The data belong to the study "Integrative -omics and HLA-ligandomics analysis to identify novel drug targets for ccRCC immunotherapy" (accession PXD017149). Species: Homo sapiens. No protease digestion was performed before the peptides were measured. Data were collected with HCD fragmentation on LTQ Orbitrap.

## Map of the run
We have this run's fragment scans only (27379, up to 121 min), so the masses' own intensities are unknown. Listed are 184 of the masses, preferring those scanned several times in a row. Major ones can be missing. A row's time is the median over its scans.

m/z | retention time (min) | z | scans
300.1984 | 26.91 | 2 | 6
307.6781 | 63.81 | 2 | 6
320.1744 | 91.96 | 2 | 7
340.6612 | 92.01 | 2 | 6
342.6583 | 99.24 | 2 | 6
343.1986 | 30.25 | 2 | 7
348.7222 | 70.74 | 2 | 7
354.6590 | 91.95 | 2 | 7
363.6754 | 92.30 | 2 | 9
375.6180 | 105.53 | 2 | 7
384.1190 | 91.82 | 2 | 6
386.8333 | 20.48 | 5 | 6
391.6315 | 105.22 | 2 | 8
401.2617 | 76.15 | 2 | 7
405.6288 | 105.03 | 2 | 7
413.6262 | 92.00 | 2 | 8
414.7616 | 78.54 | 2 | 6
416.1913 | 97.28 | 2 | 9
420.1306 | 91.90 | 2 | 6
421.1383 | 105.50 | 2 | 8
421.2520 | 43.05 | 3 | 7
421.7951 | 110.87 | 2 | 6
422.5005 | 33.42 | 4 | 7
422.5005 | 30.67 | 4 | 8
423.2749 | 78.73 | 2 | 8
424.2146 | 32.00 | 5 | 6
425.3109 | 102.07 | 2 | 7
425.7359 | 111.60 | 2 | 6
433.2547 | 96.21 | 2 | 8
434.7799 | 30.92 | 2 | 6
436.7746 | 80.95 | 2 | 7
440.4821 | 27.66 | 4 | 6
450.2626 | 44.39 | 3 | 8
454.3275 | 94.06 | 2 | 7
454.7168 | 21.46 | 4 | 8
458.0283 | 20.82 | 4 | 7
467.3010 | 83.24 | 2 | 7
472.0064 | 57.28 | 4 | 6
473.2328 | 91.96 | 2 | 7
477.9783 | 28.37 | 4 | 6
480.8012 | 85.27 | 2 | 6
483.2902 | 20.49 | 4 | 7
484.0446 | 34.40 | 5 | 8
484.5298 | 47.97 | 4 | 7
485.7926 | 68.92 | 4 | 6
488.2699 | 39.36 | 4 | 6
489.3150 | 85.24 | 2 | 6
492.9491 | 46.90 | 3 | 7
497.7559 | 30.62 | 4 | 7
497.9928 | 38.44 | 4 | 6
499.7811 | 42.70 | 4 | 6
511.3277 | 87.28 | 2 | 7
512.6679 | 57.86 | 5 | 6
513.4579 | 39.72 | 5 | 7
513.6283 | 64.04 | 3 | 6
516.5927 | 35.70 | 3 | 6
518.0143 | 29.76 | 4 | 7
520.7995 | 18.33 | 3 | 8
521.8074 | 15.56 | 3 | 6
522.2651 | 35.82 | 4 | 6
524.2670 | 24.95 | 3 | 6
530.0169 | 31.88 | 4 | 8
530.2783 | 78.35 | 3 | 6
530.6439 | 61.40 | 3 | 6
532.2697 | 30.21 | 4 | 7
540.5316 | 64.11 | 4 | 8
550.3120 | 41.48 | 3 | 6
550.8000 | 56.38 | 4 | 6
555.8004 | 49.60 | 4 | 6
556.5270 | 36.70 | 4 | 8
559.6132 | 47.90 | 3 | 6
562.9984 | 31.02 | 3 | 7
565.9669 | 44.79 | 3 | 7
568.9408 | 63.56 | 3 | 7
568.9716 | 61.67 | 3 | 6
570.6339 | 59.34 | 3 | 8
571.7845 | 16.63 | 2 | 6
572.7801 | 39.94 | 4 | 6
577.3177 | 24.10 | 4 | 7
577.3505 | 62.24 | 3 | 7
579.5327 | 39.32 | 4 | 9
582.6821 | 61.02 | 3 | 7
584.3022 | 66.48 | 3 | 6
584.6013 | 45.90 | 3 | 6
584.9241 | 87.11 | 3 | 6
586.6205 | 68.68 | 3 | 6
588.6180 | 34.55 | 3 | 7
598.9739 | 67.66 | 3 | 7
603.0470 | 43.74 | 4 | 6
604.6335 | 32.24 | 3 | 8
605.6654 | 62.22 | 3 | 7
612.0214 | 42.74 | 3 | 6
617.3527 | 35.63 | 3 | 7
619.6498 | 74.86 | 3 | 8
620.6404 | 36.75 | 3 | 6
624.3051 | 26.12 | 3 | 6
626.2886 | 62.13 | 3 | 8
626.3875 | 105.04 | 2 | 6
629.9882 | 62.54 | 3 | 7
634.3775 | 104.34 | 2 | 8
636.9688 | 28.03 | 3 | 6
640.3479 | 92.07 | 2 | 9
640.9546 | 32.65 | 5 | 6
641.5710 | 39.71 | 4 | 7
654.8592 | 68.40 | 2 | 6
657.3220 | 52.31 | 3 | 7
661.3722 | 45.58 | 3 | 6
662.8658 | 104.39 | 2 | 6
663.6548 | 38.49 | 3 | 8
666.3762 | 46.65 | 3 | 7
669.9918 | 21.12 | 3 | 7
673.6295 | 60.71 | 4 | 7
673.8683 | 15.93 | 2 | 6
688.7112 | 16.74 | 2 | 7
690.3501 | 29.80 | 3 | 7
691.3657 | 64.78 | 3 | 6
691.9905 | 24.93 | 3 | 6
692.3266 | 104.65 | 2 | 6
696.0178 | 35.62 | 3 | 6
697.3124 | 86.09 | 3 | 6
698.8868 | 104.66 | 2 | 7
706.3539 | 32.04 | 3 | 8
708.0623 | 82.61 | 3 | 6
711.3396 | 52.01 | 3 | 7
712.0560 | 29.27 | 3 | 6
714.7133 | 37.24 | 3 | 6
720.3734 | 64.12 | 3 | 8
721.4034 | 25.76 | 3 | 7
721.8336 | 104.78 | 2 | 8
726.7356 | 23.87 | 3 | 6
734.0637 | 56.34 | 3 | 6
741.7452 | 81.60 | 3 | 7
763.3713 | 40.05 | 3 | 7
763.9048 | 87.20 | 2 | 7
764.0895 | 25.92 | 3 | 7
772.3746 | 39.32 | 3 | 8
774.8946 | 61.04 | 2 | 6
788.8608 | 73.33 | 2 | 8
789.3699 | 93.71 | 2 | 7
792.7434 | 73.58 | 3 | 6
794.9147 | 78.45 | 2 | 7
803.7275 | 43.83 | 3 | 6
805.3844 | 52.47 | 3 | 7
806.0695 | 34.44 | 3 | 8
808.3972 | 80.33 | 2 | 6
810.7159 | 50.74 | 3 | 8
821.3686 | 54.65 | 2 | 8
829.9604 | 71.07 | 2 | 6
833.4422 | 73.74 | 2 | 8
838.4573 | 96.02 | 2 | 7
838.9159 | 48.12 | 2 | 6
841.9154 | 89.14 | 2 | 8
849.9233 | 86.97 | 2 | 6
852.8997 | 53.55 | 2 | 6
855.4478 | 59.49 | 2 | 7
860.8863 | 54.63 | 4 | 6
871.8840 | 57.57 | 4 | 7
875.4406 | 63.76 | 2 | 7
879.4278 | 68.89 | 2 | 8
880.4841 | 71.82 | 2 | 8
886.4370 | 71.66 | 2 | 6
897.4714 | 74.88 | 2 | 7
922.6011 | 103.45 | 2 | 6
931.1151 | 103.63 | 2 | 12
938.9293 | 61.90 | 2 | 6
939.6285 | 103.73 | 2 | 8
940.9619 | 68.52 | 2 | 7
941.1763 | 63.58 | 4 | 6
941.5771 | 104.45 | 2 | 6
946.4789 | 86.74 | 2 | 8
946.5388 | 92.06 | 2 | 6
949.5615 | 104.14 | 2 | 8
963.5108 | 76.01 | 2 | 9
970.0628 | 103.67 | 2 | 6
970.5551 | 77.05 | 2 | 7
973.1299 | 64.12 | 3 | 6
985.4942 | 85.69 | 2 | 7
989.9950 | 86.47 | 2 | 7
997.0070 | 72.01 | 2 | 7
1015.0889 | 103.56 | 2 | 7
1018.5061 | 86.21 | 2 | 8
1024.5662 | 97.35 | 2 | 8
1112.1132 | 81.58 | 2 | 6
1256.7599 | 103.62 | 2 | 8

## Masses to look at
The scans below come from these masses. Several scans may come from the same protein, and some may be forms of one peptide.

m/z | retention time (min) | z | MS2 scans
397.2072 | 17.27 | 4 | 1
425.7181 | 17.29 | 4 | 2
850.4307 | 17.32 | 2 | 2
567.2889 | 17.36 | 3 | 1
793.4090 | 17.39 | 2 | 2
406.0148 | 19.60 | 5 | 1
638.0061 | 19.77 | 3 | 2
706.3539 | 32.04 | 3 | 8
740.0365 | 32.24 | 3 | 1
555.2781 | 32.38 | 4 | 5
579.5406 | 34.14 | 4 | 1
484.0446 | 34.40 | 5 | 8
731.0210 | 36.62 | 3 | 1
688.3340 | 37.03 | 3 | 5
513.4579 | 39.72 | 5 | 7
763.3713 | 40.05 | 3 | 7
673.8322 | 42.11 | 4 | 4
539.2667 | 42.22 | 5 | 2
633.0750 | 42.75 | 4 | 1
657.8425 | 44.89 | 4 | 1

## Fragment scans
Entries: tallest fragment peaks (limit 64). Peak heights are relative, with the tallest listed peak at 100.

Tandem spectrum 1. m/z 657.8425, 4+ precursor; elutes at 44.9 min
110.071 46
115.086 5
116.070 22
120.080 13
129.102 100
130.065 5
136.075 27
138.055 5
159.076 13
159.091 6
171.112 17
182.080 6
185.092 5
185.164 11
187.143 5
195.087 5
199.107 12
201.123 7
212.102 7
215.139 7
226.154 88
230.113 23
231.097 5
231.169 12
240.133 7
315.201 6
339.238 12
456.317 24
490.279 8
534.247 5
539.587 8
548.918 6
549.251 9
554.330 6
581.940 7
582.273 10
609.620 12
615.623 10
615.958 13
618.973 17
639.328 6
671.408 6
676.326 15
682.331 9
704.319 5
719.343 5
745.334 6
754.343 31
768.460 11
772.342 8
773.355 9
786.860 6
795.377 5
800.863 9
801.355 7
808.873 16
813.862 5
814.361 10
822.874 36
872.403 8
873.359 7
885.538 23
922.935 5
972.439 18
Labelled peaks:
* 231.169 = y2 +IV
* 456.317 = y4 +PK
* 671.408 = y6 +SQ
* 885.538 = y8 +TL
* 199.107 = b2 +TP
* 801.355 = b7
* 754.343 = b13++
* 822.874 = b14++ +H
* 548.918 = b14+++
* 872.403 = b15++ +V
* 581.940 = b15+++
* 922.935 = b16++ +T
* 615.623 = b16+++
* 682.331 = b18+++ +LS
* 745.334 = b13-H2O++
* 813.862 = b14-H2O++
* 814.361 = b14-NH3++
* 171.112 = a2
* 339.238 = internal PKI
* 110.071 = H immonium
* 136.075 = Y immonium
* 549.251 = b14+++ isotope
* 582.273 = b15+++ isotope
* 615.958 = b16+++ isotope
Ranking:
1) TPTEKDEYACRVNHVTLSQPKIV	90%
Source protein: Beta-2-microglobulin (B2M, P61769)

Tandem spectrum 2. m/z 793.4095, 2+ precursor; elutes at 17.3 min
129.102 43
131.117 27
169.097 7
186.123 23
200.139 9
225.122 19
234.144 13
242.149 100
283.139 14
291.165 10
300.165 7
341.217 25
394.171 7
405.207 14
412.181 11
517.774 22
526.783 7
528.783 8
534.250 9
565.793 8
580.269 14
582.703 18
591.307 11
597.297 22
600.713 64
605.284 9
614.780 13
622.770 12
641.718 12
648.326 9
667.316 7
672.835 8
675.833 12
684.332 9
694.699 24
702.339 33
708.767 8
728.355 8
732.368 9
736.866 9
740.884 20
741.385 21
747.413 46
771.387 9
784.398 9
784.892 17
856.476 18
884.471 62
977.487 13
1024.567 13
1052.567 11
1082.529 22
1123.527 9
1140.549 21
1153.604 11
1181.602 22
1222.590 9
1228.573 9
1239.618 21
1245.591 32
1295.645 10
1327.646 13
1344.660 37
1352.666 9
Labelled peaks:
* 234.144 = y2 +KS
* 291.165 = y3 +G
* 405.207 = y4 +N
* 534.250 = y5 +E
* 605.284 = y6 +A
* 702.339 = y7 +P
* 1082.529 = y10 +SRH
* 1245.591 = y11 +Y
* 1344.660 = y12 +V
* 672.835 = y12++
* 736.866 = y13++ +Q
* 242.149 = b2 +IQ
* 341.217 = b3 +V
* 591.307 = b5 +YS
* 747.413 = b6 +R
* 884.471 = b7 +H
* 1052.567 = b9 +PA
* 526.783 = b9++
* 1181.602 = b10 +E
* 1295.645 = b11 +N
* 648.326 = b11++
* 1352.666 = b12 +G
* 740.884 = b13++ +K
* 684.332 = y7-H2O
* 977.487 = y9-H2O
* 1228.573 = y11-NH3
* 728.355 = y13-NH3++
* 225.122 = b2-NH3
* 517.774 = b9-H2O++
* 732.368 = b13-NH3++
* 856.476 = a7
* 1024.567 = a9
* 1153.604 = a10
* 784.398 = precursor-H2O++
* 784.892 = precursor-NH3++
* 169.097 = internal PA
* 186.123 = internal GK
* 300.165 = internal NGK
* 412.181 = internal PAEN
* 597.297 = internal PAENGK
* 741.385 = b13++ isotope
Ranking:
1) IQVYSRHPAENGKS	99%
Source protein: Beta-2-microglobulin (B2M, P61769)

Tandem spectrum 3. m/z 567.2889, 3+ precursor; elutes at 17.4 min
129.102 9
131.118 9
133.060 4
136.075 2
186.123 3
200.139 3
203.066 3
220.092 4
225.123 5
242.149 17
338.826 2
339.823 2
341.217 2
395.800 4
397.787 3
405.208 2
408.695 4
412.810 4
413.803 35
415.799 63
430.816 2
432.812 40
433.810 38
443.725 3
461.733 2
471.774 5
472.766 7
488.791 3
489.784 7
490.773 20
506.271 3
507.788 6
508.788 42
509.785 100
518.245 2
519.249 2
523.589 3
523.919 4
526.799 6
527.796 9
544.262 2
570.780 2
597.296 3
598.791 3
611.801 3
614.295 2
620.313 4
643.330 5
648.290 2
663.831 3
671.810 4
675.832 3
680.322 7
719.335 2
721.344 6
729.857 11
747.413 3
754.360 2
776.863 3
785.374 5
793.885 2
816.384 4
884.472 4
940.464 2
Against scan 2, the neutral mass is about 114.04 Da heavier. The peaks in common include that scan's b2, b3, b6 and b7. Shifted by that mass: that scan's y3 to 405.208 (y4 here), y4 to 519.249 (y5 here), y5 to 648.290 (y6 here), y6 to 719.335 (y7 here), y7 to 816.384 (y8 here).
Labelled peaks:
* 133.060 = y1 +N
* 220.092 = y2 +S
* 405.208 = y4 +GK
* 519.249 = y5 +N
* 648.290 = y6 +E
* 719.335 = y7 +A
* 816.384 = y8 +P
* 408.695 = y8++
* 598.791 = y11++ +SRH
* 680.322 = y12++ +Y
* 729.857 = y13++ +V
* 793.885 = y14++ +Q
* 242.149 = b2 +IQ
* 341.217 = b3 +V
* 747.413 = b6 +YSR
* 884.472 = b7 +H
* 203.066 = y2-NH3
* 671.810 = y12-NH3++
* 721.344 = y13-NH3++
* 785.374 = y14-NH3++
* 225.123 = b2-NH3
* 136.075 = Y immonium
Ranking:
1) IQVYSRHPAENGKSN	99%
Source protein: Beta-2-microglobulin (B2M, P61769)

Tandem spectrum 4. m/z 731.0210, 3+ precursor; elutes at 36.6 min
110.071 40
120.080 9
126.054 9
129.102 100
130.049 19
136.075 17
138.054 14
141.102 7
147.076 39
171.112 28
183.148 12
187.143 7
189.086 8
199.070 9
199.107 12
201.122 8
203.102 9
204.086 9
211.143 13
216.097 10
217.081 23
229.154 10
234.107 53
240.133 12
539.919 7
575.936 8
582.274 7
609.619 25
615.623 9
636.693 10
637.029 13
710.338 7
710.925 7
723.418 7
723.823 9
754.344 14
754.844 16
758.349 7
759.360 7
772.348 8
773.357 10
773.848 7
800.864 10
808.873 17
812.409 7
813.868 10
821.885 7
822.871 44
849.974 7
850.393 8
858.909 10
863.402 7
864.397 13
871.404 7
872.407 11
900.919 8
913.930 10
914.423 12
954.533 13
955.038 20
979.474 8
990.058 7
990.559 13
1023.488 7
Against scan 1, the neutral mass is about 437.30 Da lighter. Shared peaks include scan 1's b2, b13++, b14++ and b15++. Moved by the same mass: that scan's y6 to 234.107 (y2 here).
Labelled peaks:
* 147.076 = y1 +Q
* 234.107 = y2 +S
* 199.107 = b2 +TP
* 754.344 = b13++
* 822.871 = b14++ +H
* 872.407 = b15++ +V
* 979.474 = b17++ +TL
* 130.049 = y1-NH3
* 216.097 = y2-H2O
* 217.081 = y2-NH3
* 808.873 = y14-H2O++
* 813.868 = b14-H2O++
* 863.402 = b15-H2O++
* 913.930 = b16-H2O++
* 914.423 = b16-NH3++
* 171.112 = a2
* 201.122 = internal VT
* 110.071 = H immonium
* 136.075 = Y immonium
* 754.844 = b13++ isotope
Ranking:
1) TPTEKDEYACRVNHVTLSQ	90%
Source protein: Beta-2-microglobulin (B2M, P61769)

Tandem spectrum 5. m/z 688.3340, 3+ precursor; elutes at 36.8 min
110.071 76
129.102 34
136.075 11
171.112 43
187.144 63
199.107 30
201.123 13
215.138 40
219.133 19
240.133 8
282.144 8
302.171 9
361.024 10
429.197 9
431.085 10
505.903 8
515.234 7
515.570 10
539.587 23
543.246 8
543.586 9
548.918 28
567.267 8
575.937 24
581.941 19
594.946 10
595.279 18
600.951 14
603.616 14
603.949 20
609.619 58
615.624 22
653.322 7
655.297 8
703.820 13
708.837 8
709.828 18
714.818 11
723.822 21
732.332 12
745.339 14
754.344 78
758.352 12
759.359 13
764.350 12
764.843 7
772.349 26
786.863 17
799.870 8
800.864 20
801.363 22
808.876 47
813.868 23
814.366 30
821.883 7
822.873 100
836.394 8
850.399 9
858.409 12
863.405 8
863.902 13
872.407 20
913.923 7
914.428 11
Against scan 4, the neutral mass is about 128.06 Da lighter. Shared peaks include scan 4's b2, b13++, b14++ and b15++.
Labelled peaks:
* 219.133 = y2 +LS
* 199.107 = b2 +TP
* 429.197 = b4 +TE
* 801.363 = b7 +KDE
* 754.344 = b13++
* 822.873 = b14++ +H
* 872.407 = b15++ +V
* 201.123 = y2-H2O
* 302.171 = y3-H2O
* 653.322 = y6-NH3
* 282.144 = b3-H2O
* 655.297 = b6-NH3
* 745.339 = b13-H2O++
* 813.868 = b14-H2O++
* 814.366 = b14-NH3++
* 863.405 = b15-H2O++
* 913.923 = b16-H2O++
* 171.112 = a2
* 187.144 = internal TL-CO
* 215.138 = internal TL
* 110.071 = H immonium
* 136.075 = Y immonium
* 863.902 = b15-H2O++ isotope
* 914.428 = b16-H2O++ isotope
Ranking:
1) TPTEKDEYACRVNHVTLS	90%
Source protein: Beta-2-microglobulin (B2M, P61769)

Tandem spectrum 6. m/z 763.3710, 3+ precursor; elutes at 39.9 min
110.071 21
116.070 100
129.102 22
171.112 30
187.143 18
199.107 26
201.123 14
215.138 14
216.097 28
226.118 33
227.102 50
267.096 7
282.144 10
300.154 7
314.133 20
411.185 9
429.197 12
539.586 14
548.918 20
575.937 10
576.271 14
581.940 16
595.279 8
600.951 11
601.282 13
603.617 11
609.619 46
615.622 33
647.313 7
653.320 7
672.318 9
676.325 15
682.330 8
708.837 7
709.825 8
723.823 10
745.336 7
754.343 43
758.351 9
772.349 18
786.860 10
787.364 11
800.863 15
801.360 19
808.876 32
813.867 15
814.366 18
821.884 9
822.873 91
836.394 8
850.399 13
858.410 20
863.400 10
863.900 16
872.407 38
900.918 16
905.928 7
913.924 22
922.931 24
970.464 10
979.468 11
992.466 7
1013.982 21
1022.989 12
Compared with scan 4, the neutral mass is about 97.05 Da heavier. Shared peaks include that scan's b2, b13++, b14++, b15++ and b17++.
Labelled peaks:
* 116.070 = y1 +P
* 199.107 = b2 +TP
* 300.154 = b3 +T
* 429.197 = b4 +E
* 672.318 = b6 +KD
* 801.360 = b7 +E
* 754.343 = b13++
* 822.873 = b14++ +H
* 872.407 = b15++ +V
* 922.931 = b16++ +T
* 979.468 = b17++ +L
* 1022.989 = b18++ +S
* 226.118 = y2-H2O
* 227.102 = y2-NH3
* 314.133 = y3-NH3
* 282.144 = b3-H2O
* 411.185 = b4-H2O
* 745.336 = b13-H2O++
* 813.867 = b14-H2O++
* 814.366 = b14-NH3++
* 863.400 = b15-H2O++
* 863.900 = b15-NH3++
* 913.924 = b16-H2O++
* 970.464 = b17-H2O++
* 1013.982 = b18-H2O++
* 171.112 = a2
* 187.143 = internal TL-CO
* 201.123 = internal VT
* 215.138 = internal TL
* 216.097 = internal SQ
* 110.071 = H immonium
Ranking:
1) TPTEKDEYACRVNHVTLSQP	99%
Source protein: Beta-2-microglobulin (B2M, P61769)

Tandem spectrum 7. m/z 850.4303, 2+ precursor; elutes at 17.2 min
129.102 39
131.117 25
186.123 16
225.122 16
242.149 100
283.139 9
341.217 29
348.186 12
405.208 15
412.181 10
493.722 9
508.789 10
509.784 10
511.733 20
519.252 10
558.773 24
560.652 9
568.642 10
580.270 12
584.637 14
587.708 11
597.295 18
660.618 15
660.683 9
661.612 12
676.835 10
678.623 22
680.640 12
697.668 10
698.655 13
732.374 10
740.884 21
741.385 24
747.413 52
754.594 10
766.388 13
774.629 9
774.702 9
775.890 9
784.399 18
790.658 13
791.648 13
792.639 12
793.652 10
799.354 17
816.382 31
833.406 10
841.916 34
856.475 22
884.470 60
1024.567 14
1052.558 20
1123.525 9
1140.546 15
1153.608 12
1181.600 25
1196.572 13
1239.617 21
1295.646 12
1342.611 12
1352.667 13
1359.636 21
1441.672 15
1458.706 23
Same neutral mass as scan 3, in a different charge state and at about the same time. The peaks in common include scan 3's b2, b3, b6, b7, y4, y5 and y8.
Labelled peaks:
* 348.186 = y3 +KSN
* 405.208 = y4 +G
* 519.252 = y5 +N
* 816.382 = y8 +PAE
* 1196.572 = y11 +SRH
* 1359.636 = y12 +Y
* 1458.706 = y13 +V
* 242.149 = b2 +IQ
* 341.217 = b3 +V
* 747.413 = b6 +YSR
* 884.470 = b7 +H
* 1052.558 = b9 +PA
* 1181.600 = b10 +E
* 1295.646 = b11 +N
* 1352.667 = b12 +G
* 676.835 = b12++
* 740.884 = b13++ +K
* 784.399 = b14++ +S
* 799.354 = y8-NH3
* 1342.611 = y12-NH3
* 1441.672 = y13-NH3
* 225.122 = b2-NH3
* 732.374 = b13-NH3++
* 775.890 = b14-NH3++
* 856.475 = a7
* 1024.567 = a9
* 1153.608 = a10
* 841.916 = precursor-NH3++
* 186.123 = internal GK
* 412.181 = internal PAEN
* 597.295 = internal PAENGK
* 741.385 = b13++ isotope
Ranking:
1) IQVYSRHPAENGKSN	99%
Source protein: Beta-2-microglobulin (B2M, P61769)

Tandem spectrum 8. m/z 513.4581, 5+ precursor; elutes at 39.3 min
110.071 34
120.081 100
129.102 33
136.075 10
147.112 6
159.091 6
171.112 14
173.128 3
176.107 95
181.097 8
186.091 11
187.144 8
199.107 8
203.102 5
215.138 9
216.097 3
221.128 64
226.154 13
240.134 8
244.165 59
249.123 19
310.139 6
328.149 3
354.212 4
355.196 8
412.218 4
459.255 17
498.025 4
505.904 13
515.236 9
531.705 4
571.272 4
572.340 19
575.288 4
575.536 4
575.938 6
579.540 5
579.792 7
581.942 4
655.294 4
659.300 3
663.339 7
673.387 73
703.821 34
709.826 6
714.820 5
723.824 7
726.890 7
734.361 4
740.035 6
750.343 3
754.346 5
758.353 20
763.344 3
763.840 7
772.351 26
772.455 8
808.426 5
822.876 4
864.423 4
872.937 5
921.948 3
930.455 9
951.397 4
Labelled peaks:
* 147.112 = y1 +K
* 244.165 = y2 +P
* 459.255 = y4 +SQ
* 572.340 = y5 +L
* 673.387 = y6 +T
* 772.455 = y7 +V
* 726.890 = y13++
* 808.426 = y14++ +Y
* 872.937 = y15++ +E
* 930.455 = y16++ +D
* 663.339 = y17+++ +K
* 740.035 = y19+++ +TE
* 249.123 = b2 +FT
* 129.102 = y1-H2O
* 226.154 = y2-H2O
* 354.212 = y3-H2O
* 355.196 = y3-NH3
* 864.423 = y15-NH3++
* 921.948 = y16-NH3++
* 221.128 = a2
* 171.112 = internal TP-CO
* 181.097 = internal TP-H2O
* 187.144 = internal TL-CO
* 199.107 = internal TP
* 215.138 = internal TL
* 216.097 = internal SQ
* 310.139 = internal PTE-H2O
* 328.149 = internal PTE
* 571.272 = internal PTEKD
* 110.071 = H immonium
* 120.081 = F immonium
* 136.075 = Y immonium
Ranking:
1) FTPTEKDEYACRVNHVTLSQPK	99%
Source protein: Beta-2-microglobulin (B2M, P61769)

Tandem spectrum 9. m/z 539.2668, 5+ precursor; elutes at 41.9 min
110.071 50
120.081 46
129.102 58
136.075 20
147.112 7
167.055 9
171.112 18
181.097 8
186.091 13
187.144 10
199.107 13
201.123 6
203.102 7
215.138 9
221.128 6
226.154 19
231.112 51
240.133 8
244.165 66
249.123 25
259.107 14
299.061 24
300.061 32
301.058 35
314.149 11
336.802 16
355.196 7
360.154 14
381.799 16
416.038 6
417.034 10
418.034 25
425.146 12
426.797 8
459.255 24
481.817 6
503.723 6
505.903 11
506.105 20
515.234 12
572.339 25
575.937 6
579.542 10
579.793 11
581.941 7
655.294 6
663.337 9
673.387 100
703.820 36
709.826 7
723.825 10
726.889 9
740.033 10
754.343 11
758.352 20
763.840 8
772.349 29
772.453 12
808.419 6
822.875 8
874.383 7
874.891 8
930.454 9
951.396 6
Compared with scan 8, this peptide measures about 129.04 Da heavier. The peaks in common include that scan's y5, y6, y7, y13++, y14++, y16++, y17+++ and y19+++.
Labelled peaks:
* 147.112 = y1 +K
* 244.165 = y2 +P
* 459.255 = y4 +SQ
* 572.339 = y5 +L
* 673.387 = y6 +T
* 772.453 = y7 +V
* 726.889 = y13++
* 808.419 = y14++ +Y
* 930.454 = y16++ +DE
* 663.337 = y17+++ +K
* 740.033 = y19+++ +TE
* 129.102 = y1-H2O
* 226.154 = y2-H2O
* 355.196 = y3-NH3
* 221.128 = y4-H2O++
* 259.107 = b2-H2O
* 360.154 = b3-H2O
* 249.123 = a2
* 171.112 = internal TP-CO
* 181.097 = internal TP-H2O
* 187.144 = internal TL-CO
* 199.107 = internal TP
* 201.123 = internal VT
* 215.138 = internal TL
* 110.071 = H immonium
* 120.081 = F immonium
* 136.075 = Y immonium
Ranking:
1) EFTPTEKDEYACRVNHVTLSQPK	99%
Source protein: Beta-2-microglobulin (B2M, P61769)

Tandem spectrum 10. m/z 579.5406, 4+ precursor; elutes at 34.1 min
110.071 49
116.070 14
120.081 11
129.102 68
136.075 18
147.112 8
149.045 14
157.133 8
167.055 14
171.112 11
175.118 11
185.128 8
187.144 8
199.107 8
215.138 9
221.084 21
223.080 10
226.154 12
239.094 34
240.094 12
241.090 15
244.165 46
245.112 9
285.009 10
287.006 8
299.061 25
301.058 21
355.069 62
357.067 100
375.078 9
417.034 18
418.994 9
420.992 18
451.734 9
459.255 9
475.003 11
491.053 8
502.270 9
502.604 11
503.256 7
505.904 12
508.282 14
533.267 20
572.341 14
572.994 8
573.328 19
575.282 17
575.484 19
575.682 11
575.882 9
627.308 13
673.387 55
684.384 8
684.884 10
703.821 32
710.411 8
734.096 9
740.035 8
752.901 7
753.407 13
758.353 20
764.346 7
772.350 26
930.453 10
Against scan 8, the neutral mass is about 248.12 Da lighter. Recurring here: that scan's y1, y2, y4, y5, y6, y16++ and y19+++.
Labelled peaks:
* 147.112 = y1 +K
* 244.165 = y2 +P
* 459.255 = y4 +SQ
* 572.341 = y5 +L
* 673.387 = y6 +T
* 930.453 = y16++
* 740.035 = y19+++ +TEK
* 199.107 = b2 +PT
* 703.821 = b12++
* 772.350 = b13++ +H
* 129.102 = y1-H2O
* 226.154 = y2-H2O
* 171.112 = a2
* 575.282 = precursor-NH3++++
* 110.071 = H immonium
* 136.075 = Y immonium
Ranking:
1) PTEKDEYACRVNHVTLSQPK	99%
Source protein: Beta-2-microglobulin (B2M, P61769)

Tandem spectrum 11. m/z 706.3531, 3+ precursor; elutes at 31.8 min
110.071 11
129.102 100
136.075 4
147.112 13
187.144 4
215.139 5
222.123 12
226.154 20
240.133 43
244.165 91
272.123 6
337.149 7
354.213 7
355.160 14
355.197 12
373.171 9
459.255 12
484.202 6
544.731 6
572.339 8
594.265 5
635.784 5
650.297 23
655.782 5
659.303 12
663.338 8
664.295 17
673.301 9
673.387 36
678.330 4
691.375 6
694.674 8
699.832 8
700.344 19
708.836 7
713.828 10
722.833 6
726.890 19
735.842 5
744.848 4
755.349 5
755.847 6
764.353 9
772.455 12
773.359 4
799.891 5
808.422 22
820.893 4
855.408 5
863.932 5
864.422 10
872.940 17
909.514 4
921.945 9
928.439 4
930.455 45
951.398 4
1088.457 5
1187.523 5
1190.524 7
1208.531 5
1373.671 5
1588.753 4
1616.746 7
Against scan 10, the neutral mass is about 198.10 Da lighter. The peaks in common include that scan's y1, y2, y4, y5, y6 and y16++. Moved by the same mass, divided by the ion's charge: that scan's b13++ to 673.301 (b11++ here).
Labelled peaks:
* 147.112 = y1 +K
* 244.165 = y2 +P
* 459.255 = y4 +SQ
* 572.339 = y5 +L
* 673.387 = y6 +T
* 772.455 = y7 +V
* 909.514 = y8 +H
* 691.375 = y12++
* 726.890 = y13++ +A
* 808.422 = y14++ +Y
* 872.940 = y15++ +E
* 930.455 = y16++ +D
* 663.338 = y17+++ +K
* 373.171 = b3 +EKD
* 1208.531 = b10
* 673.301 = b11++ +H
* 722.833 = b12++ +V
* 773.359 = b13++ +T
* 129.102 = y1-H2O
* 226.154 = y2-H2O
* 354.213 = y3-H2O
* 355.197 = y3-NH3
* 863.932 = y15-H2O++
* 921.945 = y16-NH3++
* 240.133 = b2-H2O
* 355.160 = b3-H2O
* 484.202 = b4-H2O
* 1190.524 = b10-H2O
* 664.295 = b11-H2O++
* 713.828 = b12-H2O++
* 764.353 = b13-H2O++
* 820.893 = b14-H2O++
* 928.439 = b16-H2O++
* 700.344 = precursor-H2O+++
* 187.144 = internal TL-CO
* 215.139 = internal TL
* 110.071 = H immonium
* 136.075 = Y immonium
Ranking:
1) EKDEYACRVNHVTLSQPK	99%
Source protein: Beta-2-microglobulin (B2M, P61769)

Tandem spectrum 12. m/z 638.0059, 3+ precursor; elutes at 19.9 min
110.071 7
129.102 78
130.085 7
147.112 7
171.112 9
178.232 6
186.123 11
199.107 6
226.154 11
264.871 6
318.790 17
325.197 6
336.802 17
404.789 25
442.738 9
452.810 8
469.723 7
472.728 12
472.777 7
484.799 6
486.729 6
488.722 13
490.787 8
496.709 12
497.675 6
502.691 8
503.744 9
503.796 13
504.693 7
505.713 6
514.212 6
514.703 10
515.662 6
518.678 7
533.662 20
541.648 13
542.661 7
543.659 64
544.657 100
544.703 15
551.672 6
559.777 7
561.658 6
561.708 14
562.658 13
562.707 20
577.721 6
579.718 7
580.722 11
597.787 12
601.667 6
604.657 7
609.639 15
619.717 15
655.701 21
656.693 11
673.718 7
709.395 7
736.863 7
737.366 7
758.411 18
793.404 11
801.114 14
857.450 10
Labelled peaks:
* 736.863 = y13++
* 793.404 = y14++ +I
* 857.450 = y15++ +K
* 199.107 = b2 +TP
* 171.112 = a2
* 110.071 = H immonium
* 737.366 = y13++ isotope
Ranking:
1) TPKIQVYSRHPAENGKS	60%
Source protein: Beta-2-microglobulin (B2M, P61769), if the peptide is right

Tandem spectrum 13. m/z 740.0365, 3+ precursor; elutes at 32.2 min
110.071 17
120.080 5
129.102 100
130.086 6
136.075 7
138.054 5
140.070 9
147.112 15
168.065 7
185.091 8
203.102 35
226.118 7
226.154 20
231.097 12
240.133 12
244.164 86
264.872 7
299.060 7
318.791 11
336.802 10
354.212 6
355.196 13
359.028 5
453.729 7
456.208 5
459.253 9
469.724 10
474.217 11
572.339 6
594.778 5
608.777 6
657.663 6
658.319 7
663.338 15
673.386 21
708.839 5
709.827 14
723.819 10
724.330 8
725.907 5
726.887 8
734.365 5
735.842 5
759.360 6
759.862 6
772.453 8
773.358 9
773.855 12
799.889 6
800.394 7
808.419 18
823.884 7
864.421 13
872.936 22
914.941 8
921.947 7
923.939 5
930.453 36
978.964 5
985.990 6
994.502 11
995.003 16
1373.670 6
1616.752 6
Relative to scan 10, this peptide measures about 97.05 Da lighter. The peaks in common include scan 10's y1, y2, y4, y5, y6 and y16++. Shifted by that mass, divided by the ion's charge: that scan's b13++ to 723.819 (b12++ here).
Labelled peaks:
* 147.112 = y1 +K
* 244.164 = y2 +P
* 459.253 = y4 +SQ
* 572.339 = y5 +L
* 673.386 = y6 +T
* 772.453 = y7 +V
* 726.887 = y13++
* 808.419 = y14++ +Y
* 872.936 = y15++ +E
* 930.453 = y16++ +D
* 994.502 = y17++ +K
* 663.338 = y17+++
* 231.097 = b2 +TE
* 474.217 = b4 +KD
* 723.819 = b12++
* 773.358 = b13++ +V
* 823.884 = b14++ +T
* 923.939 = b16++ +LS
* 129.102 = y1-H2O
* 130.086 = y1-NH3
* 226.154 = y2-H2O
* 354.212 = y3-H2O
* 355.196 = y3-NH3
* 864.421 = y15-NH3++
* 921.947 = y16-NH3++
* 985.990 = y17-NH3++
* 456.208 = b4-H2O
* 914.941 = b16-H2O++
* 978.964 = b17-H2O++
* 203.102 = a2
* 734.365 = precursor-NH3+++
* 226.118 = internal QP
* 110.071 = H immonium
* 136.075 = Y immonium
* 773.855 = b13++ isotope
* 995.003 = y17++ isotope
Ranking:
1) TEKDEYACRVNHVTLSQPK	99%
Source protein: Beta-2-microglobulin (B2M, P61769)

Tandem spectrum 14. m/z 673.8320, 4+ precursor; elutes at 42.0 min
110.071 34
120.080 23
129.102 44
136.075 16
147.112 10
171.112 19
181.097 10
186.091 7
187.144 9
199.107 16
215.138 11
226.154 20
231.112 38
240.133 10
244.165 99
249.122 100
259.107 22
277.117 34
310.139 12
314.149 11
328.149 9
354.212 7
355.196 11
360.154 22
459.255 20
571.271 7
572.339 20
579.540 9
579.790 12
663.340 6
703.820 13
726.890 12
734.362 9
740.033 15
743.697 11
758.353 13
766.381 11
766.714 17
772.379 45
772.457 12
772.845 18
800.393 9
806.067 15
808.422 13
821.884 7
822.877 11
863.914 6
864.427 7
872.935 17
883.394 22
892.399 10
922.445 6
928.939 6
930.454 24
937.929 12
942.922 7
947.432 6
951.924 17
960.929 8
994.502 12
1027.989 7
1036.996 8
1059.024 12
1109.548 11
Same neutral mass as scan 9, at another charge and at about the same time. The peaks in common include that scan's y4, y5, y7, y13++, y14++, y16++, y17+++ and y19+++.
Labelled peaks:
* 147.112 = y1 +K
* 244.165 = y2 +P
* 459.255 = y4 +SQ
* 572.339 = y5 +L
* 772.457 = y7 +VT
* 726.890 = y13++
* 808.422 = y14++ +Y
* 872.935 = y15++ +E
* 930.454 = y16++ +D
* 994.502 = y17++ +K
* 663.340 = y17+++
* 1059.024 = y18++ +E
* 1109.548 = y19++ +T
* 740.033 = y19+++
* 772.379 = y20+++ +P
* 579.540 = y20++++
* 806.067 = y21+++ +T
* 277.117 = b2 +EF
* 892.399 = b15++
* 960.929 = b16++ +H
* 129.102 = y1-H2O
* 226.154 = y2-H2O
* 354.212 = y3-H2O
* 355.196 = y3-NH3
* 864.427 = y15-NH3++
* 259.107 = b2-H2O
* 360.154 = b3-H2O
* 883.394 = b15-H2O++
* 951.924 = b16-H2O++
* 249.122 = a2
* 171.112 = internal TP-CO
* 181.097 = internal TP-H2O
* 187.144 = internal TL-CO
* 199.107 = internal TP
* 215.138 = internal TL
* 310.139 = internal PTE-H2O
* 328.149 = internal PTE
* 571.271 = internal PTEKD
* 110.071 = H immonium
* 120.080 = F immonium
* 136.075 = Y immonium
* 579.790 = y20++++ isotope
Ranking:
1) EFTPTEKDEYACRVNHVTLSQPK	99%
Source protein: Beta-2-microglobulin (B2M, P61769)

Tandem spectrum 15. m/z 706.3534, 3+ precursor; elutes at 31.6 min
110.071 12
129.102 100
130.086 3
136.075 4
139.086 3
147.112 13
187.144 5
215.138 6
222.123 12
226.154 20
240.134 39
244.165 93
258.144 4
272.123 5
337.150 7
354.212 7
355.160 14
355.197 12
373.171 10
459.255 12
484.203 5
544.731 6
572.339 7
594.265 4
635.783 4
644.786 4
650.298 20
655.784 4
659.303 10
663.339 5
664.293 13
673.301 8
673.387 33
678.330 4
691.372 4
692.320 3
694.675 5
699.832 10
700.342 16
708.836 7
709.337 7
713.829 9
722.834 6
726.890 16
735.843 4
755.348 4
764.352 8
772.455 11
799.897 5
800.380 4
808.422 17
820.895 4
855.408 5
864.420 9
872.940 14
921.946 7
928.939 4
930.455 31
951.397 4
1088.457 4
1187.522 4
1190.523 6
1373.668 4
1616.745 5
Same precursor as scan 11 and at about the same time. Recurring here: that scan's y6, y7, y12++, y13++, y14++, y15++, y16++ and y17+++.
Labelled peaks:
* 147.112 = y1 +K
* 244.165 = y2 +P
* 459.255 = y4 +SQ
* 572.339 = y5 +L
* 673.387 = y6 +T
* 772.455 = y7 +V
* 691.372 = y12++
* 726.890 = y13++ +A
* 808.422 = y14++ +Y
* 872.940 = y15++ +E
* 930.455 = y16++ +D
* 663.339 = y17+++ +K
* 258.144 = b2 +EK
* 373.171 = b3 +D
* 673.301 = b11++
* 722.834 = b12++ +V
* 129.102 = y1-H2O
* 130.086 = y1-NH3
* 226.154 = y2-H2O
* 354.212 = y3-H2O
* 355.197 = y3-NH3
* 921.946 = y16-NH3++
* 240.134 = b2-H2O
* 355.160 = b3-H2O
* 484.203 = b4-H2O
* 1190.523 = b10-H2O
* 664.293 = b11-H2O++
* 713.829 = b12-H2O++
* 764.352 = b13-H2O++
* 820.895 = b14-H2O++
* 928.939 = b16-NH3++
* 700.342 = precursor-H2O+++
* 187.144 = internal TL-CO
* 215.138 = internal TL
* 110.071 = H immonium
* 136.075 = Y immonium
Ranking:
1) EKDEYACRVNHVTLSQPK	99%
Source protein: Beta-2-microglobulin (B2M, P61769)

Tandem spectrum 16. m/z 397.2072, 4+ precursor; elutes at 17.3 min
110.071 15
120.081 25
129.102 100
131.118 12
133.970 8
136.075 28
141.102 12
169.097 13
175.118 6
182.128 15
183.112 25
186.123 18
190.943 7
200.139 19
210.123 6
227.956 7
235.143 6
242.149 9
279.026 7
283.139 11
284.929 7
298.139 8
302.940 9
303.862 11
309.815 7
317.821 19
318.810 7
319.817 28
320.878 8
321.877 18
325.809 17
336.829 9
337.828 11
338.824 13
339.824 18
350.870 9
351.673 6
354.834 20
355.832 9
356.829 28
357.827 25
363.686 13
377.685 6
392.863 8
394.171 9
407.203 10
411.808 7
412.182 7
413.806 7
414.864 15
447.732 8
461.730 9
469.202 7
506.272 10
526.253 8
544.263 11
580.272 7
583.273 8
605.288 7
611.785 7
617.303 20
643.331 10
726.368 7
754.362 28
Relative to scan 3, the neutral mass is about 114.05 Da lighter. Shared peaks include that scan's b2. Moved by the same mass, divided by the ion's charge: scan 3's y7 to 605.288 (y6 here), y8++ to 351.673 (y7++ here).
Labelled peaks:
* 605.288 = y6
* 351.673 = y7++ +P
* 242.149 = b2 +IQ
* 110.071 = H immonium
* 136.075 = Y immonium
Ranking:
1) IQVYSRHPAENGKS	60%
Source protein: Beta-2-microglobulin (B2M, P61769), if the peptide is right

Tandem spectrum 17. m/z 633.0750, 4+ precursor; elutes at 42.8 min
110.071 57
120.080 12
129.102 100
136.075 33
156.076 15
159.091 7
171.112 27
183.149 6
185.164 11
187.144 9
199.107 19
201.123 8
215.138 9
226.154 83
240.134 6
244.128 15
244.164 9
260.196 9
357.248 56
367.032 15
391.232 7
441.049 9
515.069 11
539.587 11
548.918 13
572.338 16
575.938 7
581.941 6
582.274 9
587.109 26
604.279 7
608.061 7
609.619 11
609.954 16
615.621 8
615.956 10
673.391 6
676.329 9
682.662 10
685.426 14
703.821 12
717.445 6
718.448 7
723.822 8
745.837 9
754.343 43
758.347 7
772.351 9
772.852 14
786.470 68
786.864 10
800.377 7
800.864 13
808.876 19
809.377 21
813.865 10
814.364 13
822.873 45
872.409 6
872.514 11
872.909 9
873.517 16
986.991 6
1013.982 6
Against scan 1, the neutral mass is about 99.07 Da lighter. The peaks in common include that scan's b2, b13++, b14++, b14+++, b15++, b15+++ and b16+++. Moved by the same mass: scan 1's y4 to 357.248 (y3 here), y6 to 572.338 (y5 here), y8 to 786.470 (y7 here).
Labelled peaks:
* 260.196 = y2 +KI
* 357.248 = y3 +P
* 572.338 = y5 +SQ
* 685.426 = y6 +L
* 786.470 = y7 +T
* 986.991 = y17++
* 199.107 = b2 +TP
* 754.343 = b13++
* 822.873 = b14++ +H
* 548.918 = b14+++
* 872.409 = b15++ +V
* 581.941 = b15+++
* 615.621 = b16+++ +T
* 745.837 = b13-NH3++
* 813.865 = b14-H2O++
* 814.364 = b14-NH3++
* 1013.982 = b18-H2O++
* 171.112 = a2
* 187.144 = internal TL-CO
* 201.123 = internal VT
* 215.138 = internal TL
* 226.154 = internal PK
* 244.128 = internal KD
* 110.071 = H immonium
* 136.075 = Y immonium
* 582.274 = b15+++ isotope
* 615.956 = b16+++ isotope
* 872.909 = b15++ isotope
Ranking:
1) TPTEKDEYACRVNHVTLSQPKI	90%
Source protein: Beta-2-microglobulin (B2M, P61769)

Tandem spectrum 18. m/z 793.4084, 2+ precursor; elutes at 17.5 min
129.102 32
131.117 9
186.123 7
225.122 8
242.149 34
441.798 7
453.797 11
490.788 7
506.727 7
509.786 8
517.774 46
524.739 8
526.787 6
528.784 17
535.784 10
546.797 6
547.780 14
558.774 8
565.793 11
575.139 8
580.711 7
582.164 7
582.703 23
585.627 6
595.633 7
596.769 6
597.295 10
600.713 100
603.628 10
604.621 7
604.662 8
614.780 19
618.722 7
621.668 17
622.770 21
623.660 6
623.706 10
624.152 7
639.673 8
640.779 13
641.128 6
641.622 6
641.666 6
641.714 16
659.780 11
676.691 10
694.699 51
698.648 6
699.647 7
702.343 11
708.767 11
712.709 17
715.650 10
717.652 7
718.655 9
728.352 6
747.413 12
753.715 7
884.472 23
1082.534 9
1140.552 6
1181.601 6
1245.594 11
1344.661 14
The same precursor as scan 2 and at about the same time. The peaks in common include scan 2's b6, b7, b9++, b10, y7, y10, y11 and y12.
Labelled peaks:
* 702.343 = y7
* 1082.534 = y10 +SRH
* 1245.594 = y11 +Y
* 1344.661 = y12 +V
* 242.149 = b2 +IQ
* 747.413 = b6
* 884.472 = b7 +H
* 526.787 = b9++ +PA
* 1181.601 = b10 +E
* 728.352 = y13-NH3++
* 225.122 = b2-NH3
* 517.774 = b9-H2O++
* 597.295 = internal PAENGK
Ranking:
1) IQVYSRHPAENGKS	99%
Source protein: Beta-2-microglobulin (B2M, P61769)

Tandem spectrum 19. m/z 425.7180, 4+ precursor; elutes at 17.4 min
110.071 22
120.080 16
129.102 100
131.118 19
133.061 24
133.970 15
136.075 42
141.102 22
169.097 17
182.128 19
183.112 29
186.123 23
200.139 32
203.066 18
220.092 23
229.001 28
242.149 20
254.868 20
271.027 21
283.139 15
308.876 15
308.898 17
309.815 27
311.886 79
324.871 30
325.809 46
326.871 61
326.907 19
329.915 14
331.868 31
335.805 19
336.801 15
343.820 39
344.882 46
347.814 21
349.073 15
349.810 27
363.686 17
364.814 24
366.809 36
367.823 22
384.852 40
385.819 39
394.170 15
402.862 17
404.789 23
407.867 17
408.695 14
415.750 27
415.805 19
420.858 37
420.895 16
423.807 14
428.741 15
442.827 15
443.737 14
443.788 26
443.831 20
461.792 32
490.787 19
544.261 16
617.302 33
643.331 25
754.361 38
Same neutral mass as scan 3, at another charge and at about the same time. The peaks in common include scan 3's b2, y1, y2 and y8++.
Labelled peaks:
* 133.061 = y1 +N
* 220.092 = y2 +S
* 408.695 = y8++
* 242.149 = b2 +IQ
* 203.066 = y2-NH3
* 110.071 = H immonium
* 136.075 = Y immonium
Ranking:
1) IQVYSRHPAENGKSN	90%
Source protein: Beta-2-microglobulin (B2M, P61769)

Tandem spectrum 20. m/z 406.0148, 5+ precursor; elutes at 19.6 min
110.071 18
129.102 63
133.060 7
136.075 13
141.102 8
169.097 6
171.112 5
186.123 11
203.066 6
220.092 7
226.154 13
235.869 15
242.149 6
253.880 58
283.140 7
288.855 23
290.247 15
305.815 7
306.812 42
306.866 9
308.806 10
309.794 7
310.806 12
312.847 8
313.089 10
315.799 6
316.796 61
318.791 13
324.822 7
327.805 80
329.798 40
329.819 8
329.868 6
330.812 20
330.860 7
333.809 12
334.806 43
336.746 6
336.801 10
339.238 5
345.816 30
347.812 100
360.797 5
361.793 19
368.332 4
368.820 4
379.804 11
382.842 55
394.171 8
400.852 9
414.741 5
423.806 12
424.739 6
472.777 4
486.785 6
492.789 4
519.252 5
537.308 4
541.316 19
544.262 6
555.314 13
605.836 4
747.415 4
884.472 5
Against scan 3, this peptide measures about 326.19 Da heavier. Recurring here: scan 3's y1, y2 and y5.
Labelled peaks:
* 133.060 = y1 +N
* 220.092 = y2 +S
* 519.252 = y5 +NGK
* 537.308 = b9++
* 605.836 = b10++ +H
* 203.066 = y2-NH3
* 171.112 = a2
* 110.071 = H immonium
* 136.075 = Y immonium
Ranking:
1) TPKIQVYSRHPAENGKSN	90%
Source protein: Beta-2-microglobulin (B2M, P61769)

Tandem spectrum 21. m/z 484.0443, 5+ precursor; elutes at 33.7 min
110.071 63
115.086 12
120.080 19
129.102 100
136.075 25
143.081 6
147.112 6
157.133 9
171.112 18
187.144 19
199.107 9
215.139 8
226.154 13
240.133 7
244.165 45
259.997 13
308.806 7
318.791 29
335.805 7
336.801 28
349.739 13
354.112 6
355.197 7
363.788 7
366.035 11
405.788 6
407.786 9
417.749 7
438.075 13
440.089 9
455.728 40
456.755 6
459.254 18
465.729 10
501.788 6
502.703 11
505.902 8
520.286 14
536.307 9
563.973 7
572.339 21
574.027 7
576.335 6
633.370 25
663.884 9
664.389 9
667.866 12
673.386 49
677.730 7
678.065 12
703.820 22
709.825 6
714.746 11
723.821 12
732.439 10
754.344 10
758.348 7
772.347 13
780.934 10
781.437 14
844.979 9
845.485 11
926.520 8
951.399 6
Compared with scan 10, the neutral mass is about 101.05 Da heavier. Recurring here: scan 10's y1, y2, y4, y5 and y6. Shifted by that mass, divided by the ion's charge: that scan's b12++ to 754.344 (b13++ here).
Labelled peaks:
* 147.112 = y1 +K
* 244.165 = y2 +P
* 459.254 = y4 +SQ
* 572.339 = y5 +L
* 673.386 = y6 +T
* 199.107 = b2 +TP
* 754.344 = b13++
* 129.102 = y1-H2O
* 226.154 = y2-H2O
* 355.197 = y3-NH3
* 171.112 = a2
* 110.071 = H immonium
* 136.075 = Y immonium
Ranking:
1) TPTEKDEYACRVNHVTLSQPK	90%
Source protein: Beta-2-microglobulin (B2M, P61769)
Apparently also in the isolation window: LAAQTIKKSFSGKKGHVLFRPT, charge 5, m/z 483.69; its peaks: y4 520.286, y5 633.370, y6 732.439, y8 926.520

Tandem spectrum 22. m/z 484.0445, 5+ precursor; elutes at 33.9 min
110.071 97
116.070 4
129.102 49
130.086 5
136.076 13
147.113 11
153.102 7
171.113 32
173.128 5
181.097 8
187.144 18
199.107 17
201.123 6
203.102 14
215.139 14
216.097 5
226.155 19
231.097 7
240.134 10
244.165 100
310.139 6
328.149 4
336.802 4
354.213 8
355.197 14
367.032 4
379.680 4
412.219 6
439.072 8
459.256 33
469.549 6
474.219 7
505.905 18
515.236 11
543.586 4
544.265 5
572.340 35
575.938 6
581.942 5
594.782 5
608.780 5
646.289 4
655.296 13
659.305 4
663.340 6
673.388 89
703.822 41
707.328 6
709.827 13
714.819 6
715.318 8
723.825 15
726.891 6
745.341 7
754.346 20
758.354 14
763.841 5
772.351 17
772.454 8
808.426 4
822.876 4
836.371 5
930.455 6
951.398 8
Same precursor as scan 21 and at about the same time. Shared peaks include that scan's b2, b13++, y1, y2, y4, y5 and y6.
Labelled peaks:
* 147.113 = y1 +K
* 244.165 = y2 +P
* 459.256 = y4 +SQ
* 572.340 = y5 +L
* 673.388 = y6 +T
* 772.454 = y7 +V
* 726.891 = y13++
* 808.426 = y14++ +Y
* 930.455 = y16++ +DE
* 663.340 = y17+++ +K
* 199.107 = b2 +TP
* 754.346 = b13++
* 822.876 = b14++ +H
* 581.942 = b15+++ +V
* 129.102 = y1-H2O
* 130.086 = y1-NH3
* 226.155 = y2-H2O
* 354.213 = y3-H2O
* 355.197 = y3-NH3
* 181.097 = b2-H2O
* 655.296 = b6-NH3
* 328.149 = b6-NH3++
* 745.341 = b13-H2O++
* 171.113 = a2
* 173.128 = internal VT-CO
* 187.144 = internal TL-CO
* 201.123 = internal VT
* 203.102 = internal TE-CO
* 215.139 = internal TL
* 216.097 = internal SQ
* 231.097 = internal TE
* 474.219 = internal TEKD
* 110.071 = H immonium
* 136.076 = Y immonium
Ranking:
1) TPTEKDEYACRVNHVTLSQPK	99%
Source protein: Beta-2-microglobulin (B2M, P61769)

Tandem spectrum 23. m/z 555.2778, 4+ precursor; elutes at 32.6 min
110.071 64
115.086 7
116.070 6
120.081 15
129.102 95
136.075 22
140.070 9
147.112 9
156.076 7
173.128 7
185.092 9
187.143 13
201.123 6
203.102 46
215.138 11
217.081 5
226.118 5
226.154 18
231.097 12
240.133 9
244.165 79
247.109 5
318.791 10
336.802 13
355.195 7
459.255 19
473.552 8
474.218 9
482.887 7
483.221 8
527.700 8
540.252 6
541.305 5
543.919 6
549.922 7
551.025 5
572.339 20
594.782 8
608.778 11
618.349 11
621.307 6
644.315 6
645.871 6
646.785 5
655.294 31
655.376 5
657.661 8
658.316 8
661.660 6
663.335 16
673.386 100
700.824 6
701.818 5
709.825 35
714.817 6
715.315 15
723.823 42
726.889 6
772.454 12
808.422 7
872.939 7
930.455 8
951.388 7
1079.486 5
Same neutral mass as scan 13, in a different charge state and at about the same time. Shared peaks include that scan's y5, y6, y7, y13++, y14++, y15++, y16++ and y17+++.
Labelled peaks:
* 147.112 = y1 +K
* 244.165 = y2 +P
* 459.255 = y4 +SQ
* 572.339 = y5 +L
* 673.386 = y6 +T
* 772.454 = y7 +V
* 726.889 = y13++
* 808.422 = y14++ +Y
* 872.939 = y15++ +E
* 930.455 = y16++ +D
* 663.335 = y17+++ +K
* 231.097 = b2 +TE
* 474.218 = b4 +KD
* 655.294 = b11++
* 723.823 = b12++ +H
* 482.887 = b12+++
* 129.102 = y1-H2O
* 226.154 = y2-H2O
* 355.195 = y3-NH3
* 655.376 = y6-H2O
* 646.785 = b11-NH3++
* 714.817 = b12-H2O++
* 715.315 = b12-NH3++
* 203.102 = a2
* 551.025 = precursor-NH3++++
* 173.128 = internal VT-CO
* 187.143 = internal TL-CO
* 201.123 = internal VT
* 215.138 = internal TL
* 226.118 = internal QP
* 110.071 = H immonium
* 136.075 = Y immonium
* 483.221 = b12+++ isotope
Ranking:
1) TEKDEYACRVNHVTLSQPK	99%
Source protein: Beta-2-microglobulin (B2M, P61769)

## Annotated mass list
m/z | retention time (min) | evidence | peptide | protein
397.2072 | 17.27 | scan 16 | IQVYSRHPAENGKS (uncertain) | B2M, if the peptide is right
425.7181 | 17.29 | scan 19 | IQVYSRHPAENGKSN | B2M
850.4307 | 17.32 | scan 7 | IQVYSRHPAENGKSN | B2M
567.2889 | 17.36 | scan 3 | IQVYSRHPAENGKSN | B2M
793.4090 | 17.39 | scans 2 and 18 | IQVYSRHPAENGKS | B2M
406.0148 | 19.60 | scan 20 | TPKIQVYSRHPAENGKSN | B2M
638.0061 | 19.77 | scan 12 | TPKIQVYSRHPAENGKS (uncertain) | B2M, if the peptide is right
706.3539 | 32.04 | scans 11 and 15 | EKDEYACRVNHVTLSQPK | B2M
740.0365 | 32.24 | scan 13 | TEKDEYACRVNHVTLSQPK | B2M
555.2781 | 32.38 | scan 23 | TEKDEYACRVNHVTLSQPK | B2M
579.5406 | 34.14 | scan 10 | PTEKDEYACRVNHVTLSQPK | B2M
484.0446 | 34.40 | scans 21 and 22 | TPTEKDEYACRVNHVTLSQPK | B2M
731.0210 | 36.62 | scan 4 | TPTEKDEYACRVNHVTLSQ | B2M
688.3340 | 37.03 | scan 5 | TPTEKDEYACRVNHVTLS | B2M
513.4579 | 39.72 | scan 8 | FTPTEKDEYACRVNHVTLSQPK | B2M
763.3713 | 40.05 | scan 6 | TPTEKDEYACRVNHVTLSQP | B2M
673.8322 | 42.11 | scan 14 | EFTPTEKDEYACRVNHVTLSQPK | B2M
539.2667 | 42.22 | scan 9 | EFTPTEKDEYACRVNHVTLSQPK | B2M
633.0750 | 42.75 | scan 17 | TPTEKDEYACRVNHVTLSQPKI | B2M
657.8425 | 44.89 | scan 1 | TPTEKDEYACRVNHVTLSQPKIV | B2M

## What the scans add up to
- Scans 1, 2, 3, 4, 5, 6, 7, 8, 9, 10, 11, 13, 14, 15, 17, 18, 19, 20, 21, 22 and 23: 14 peptides of Beta-2-microglobulin (B2M, P61769). These scans cover residues 24-41 and 89-113 of its 119 residues. Scans 12 and 16 may belong here too.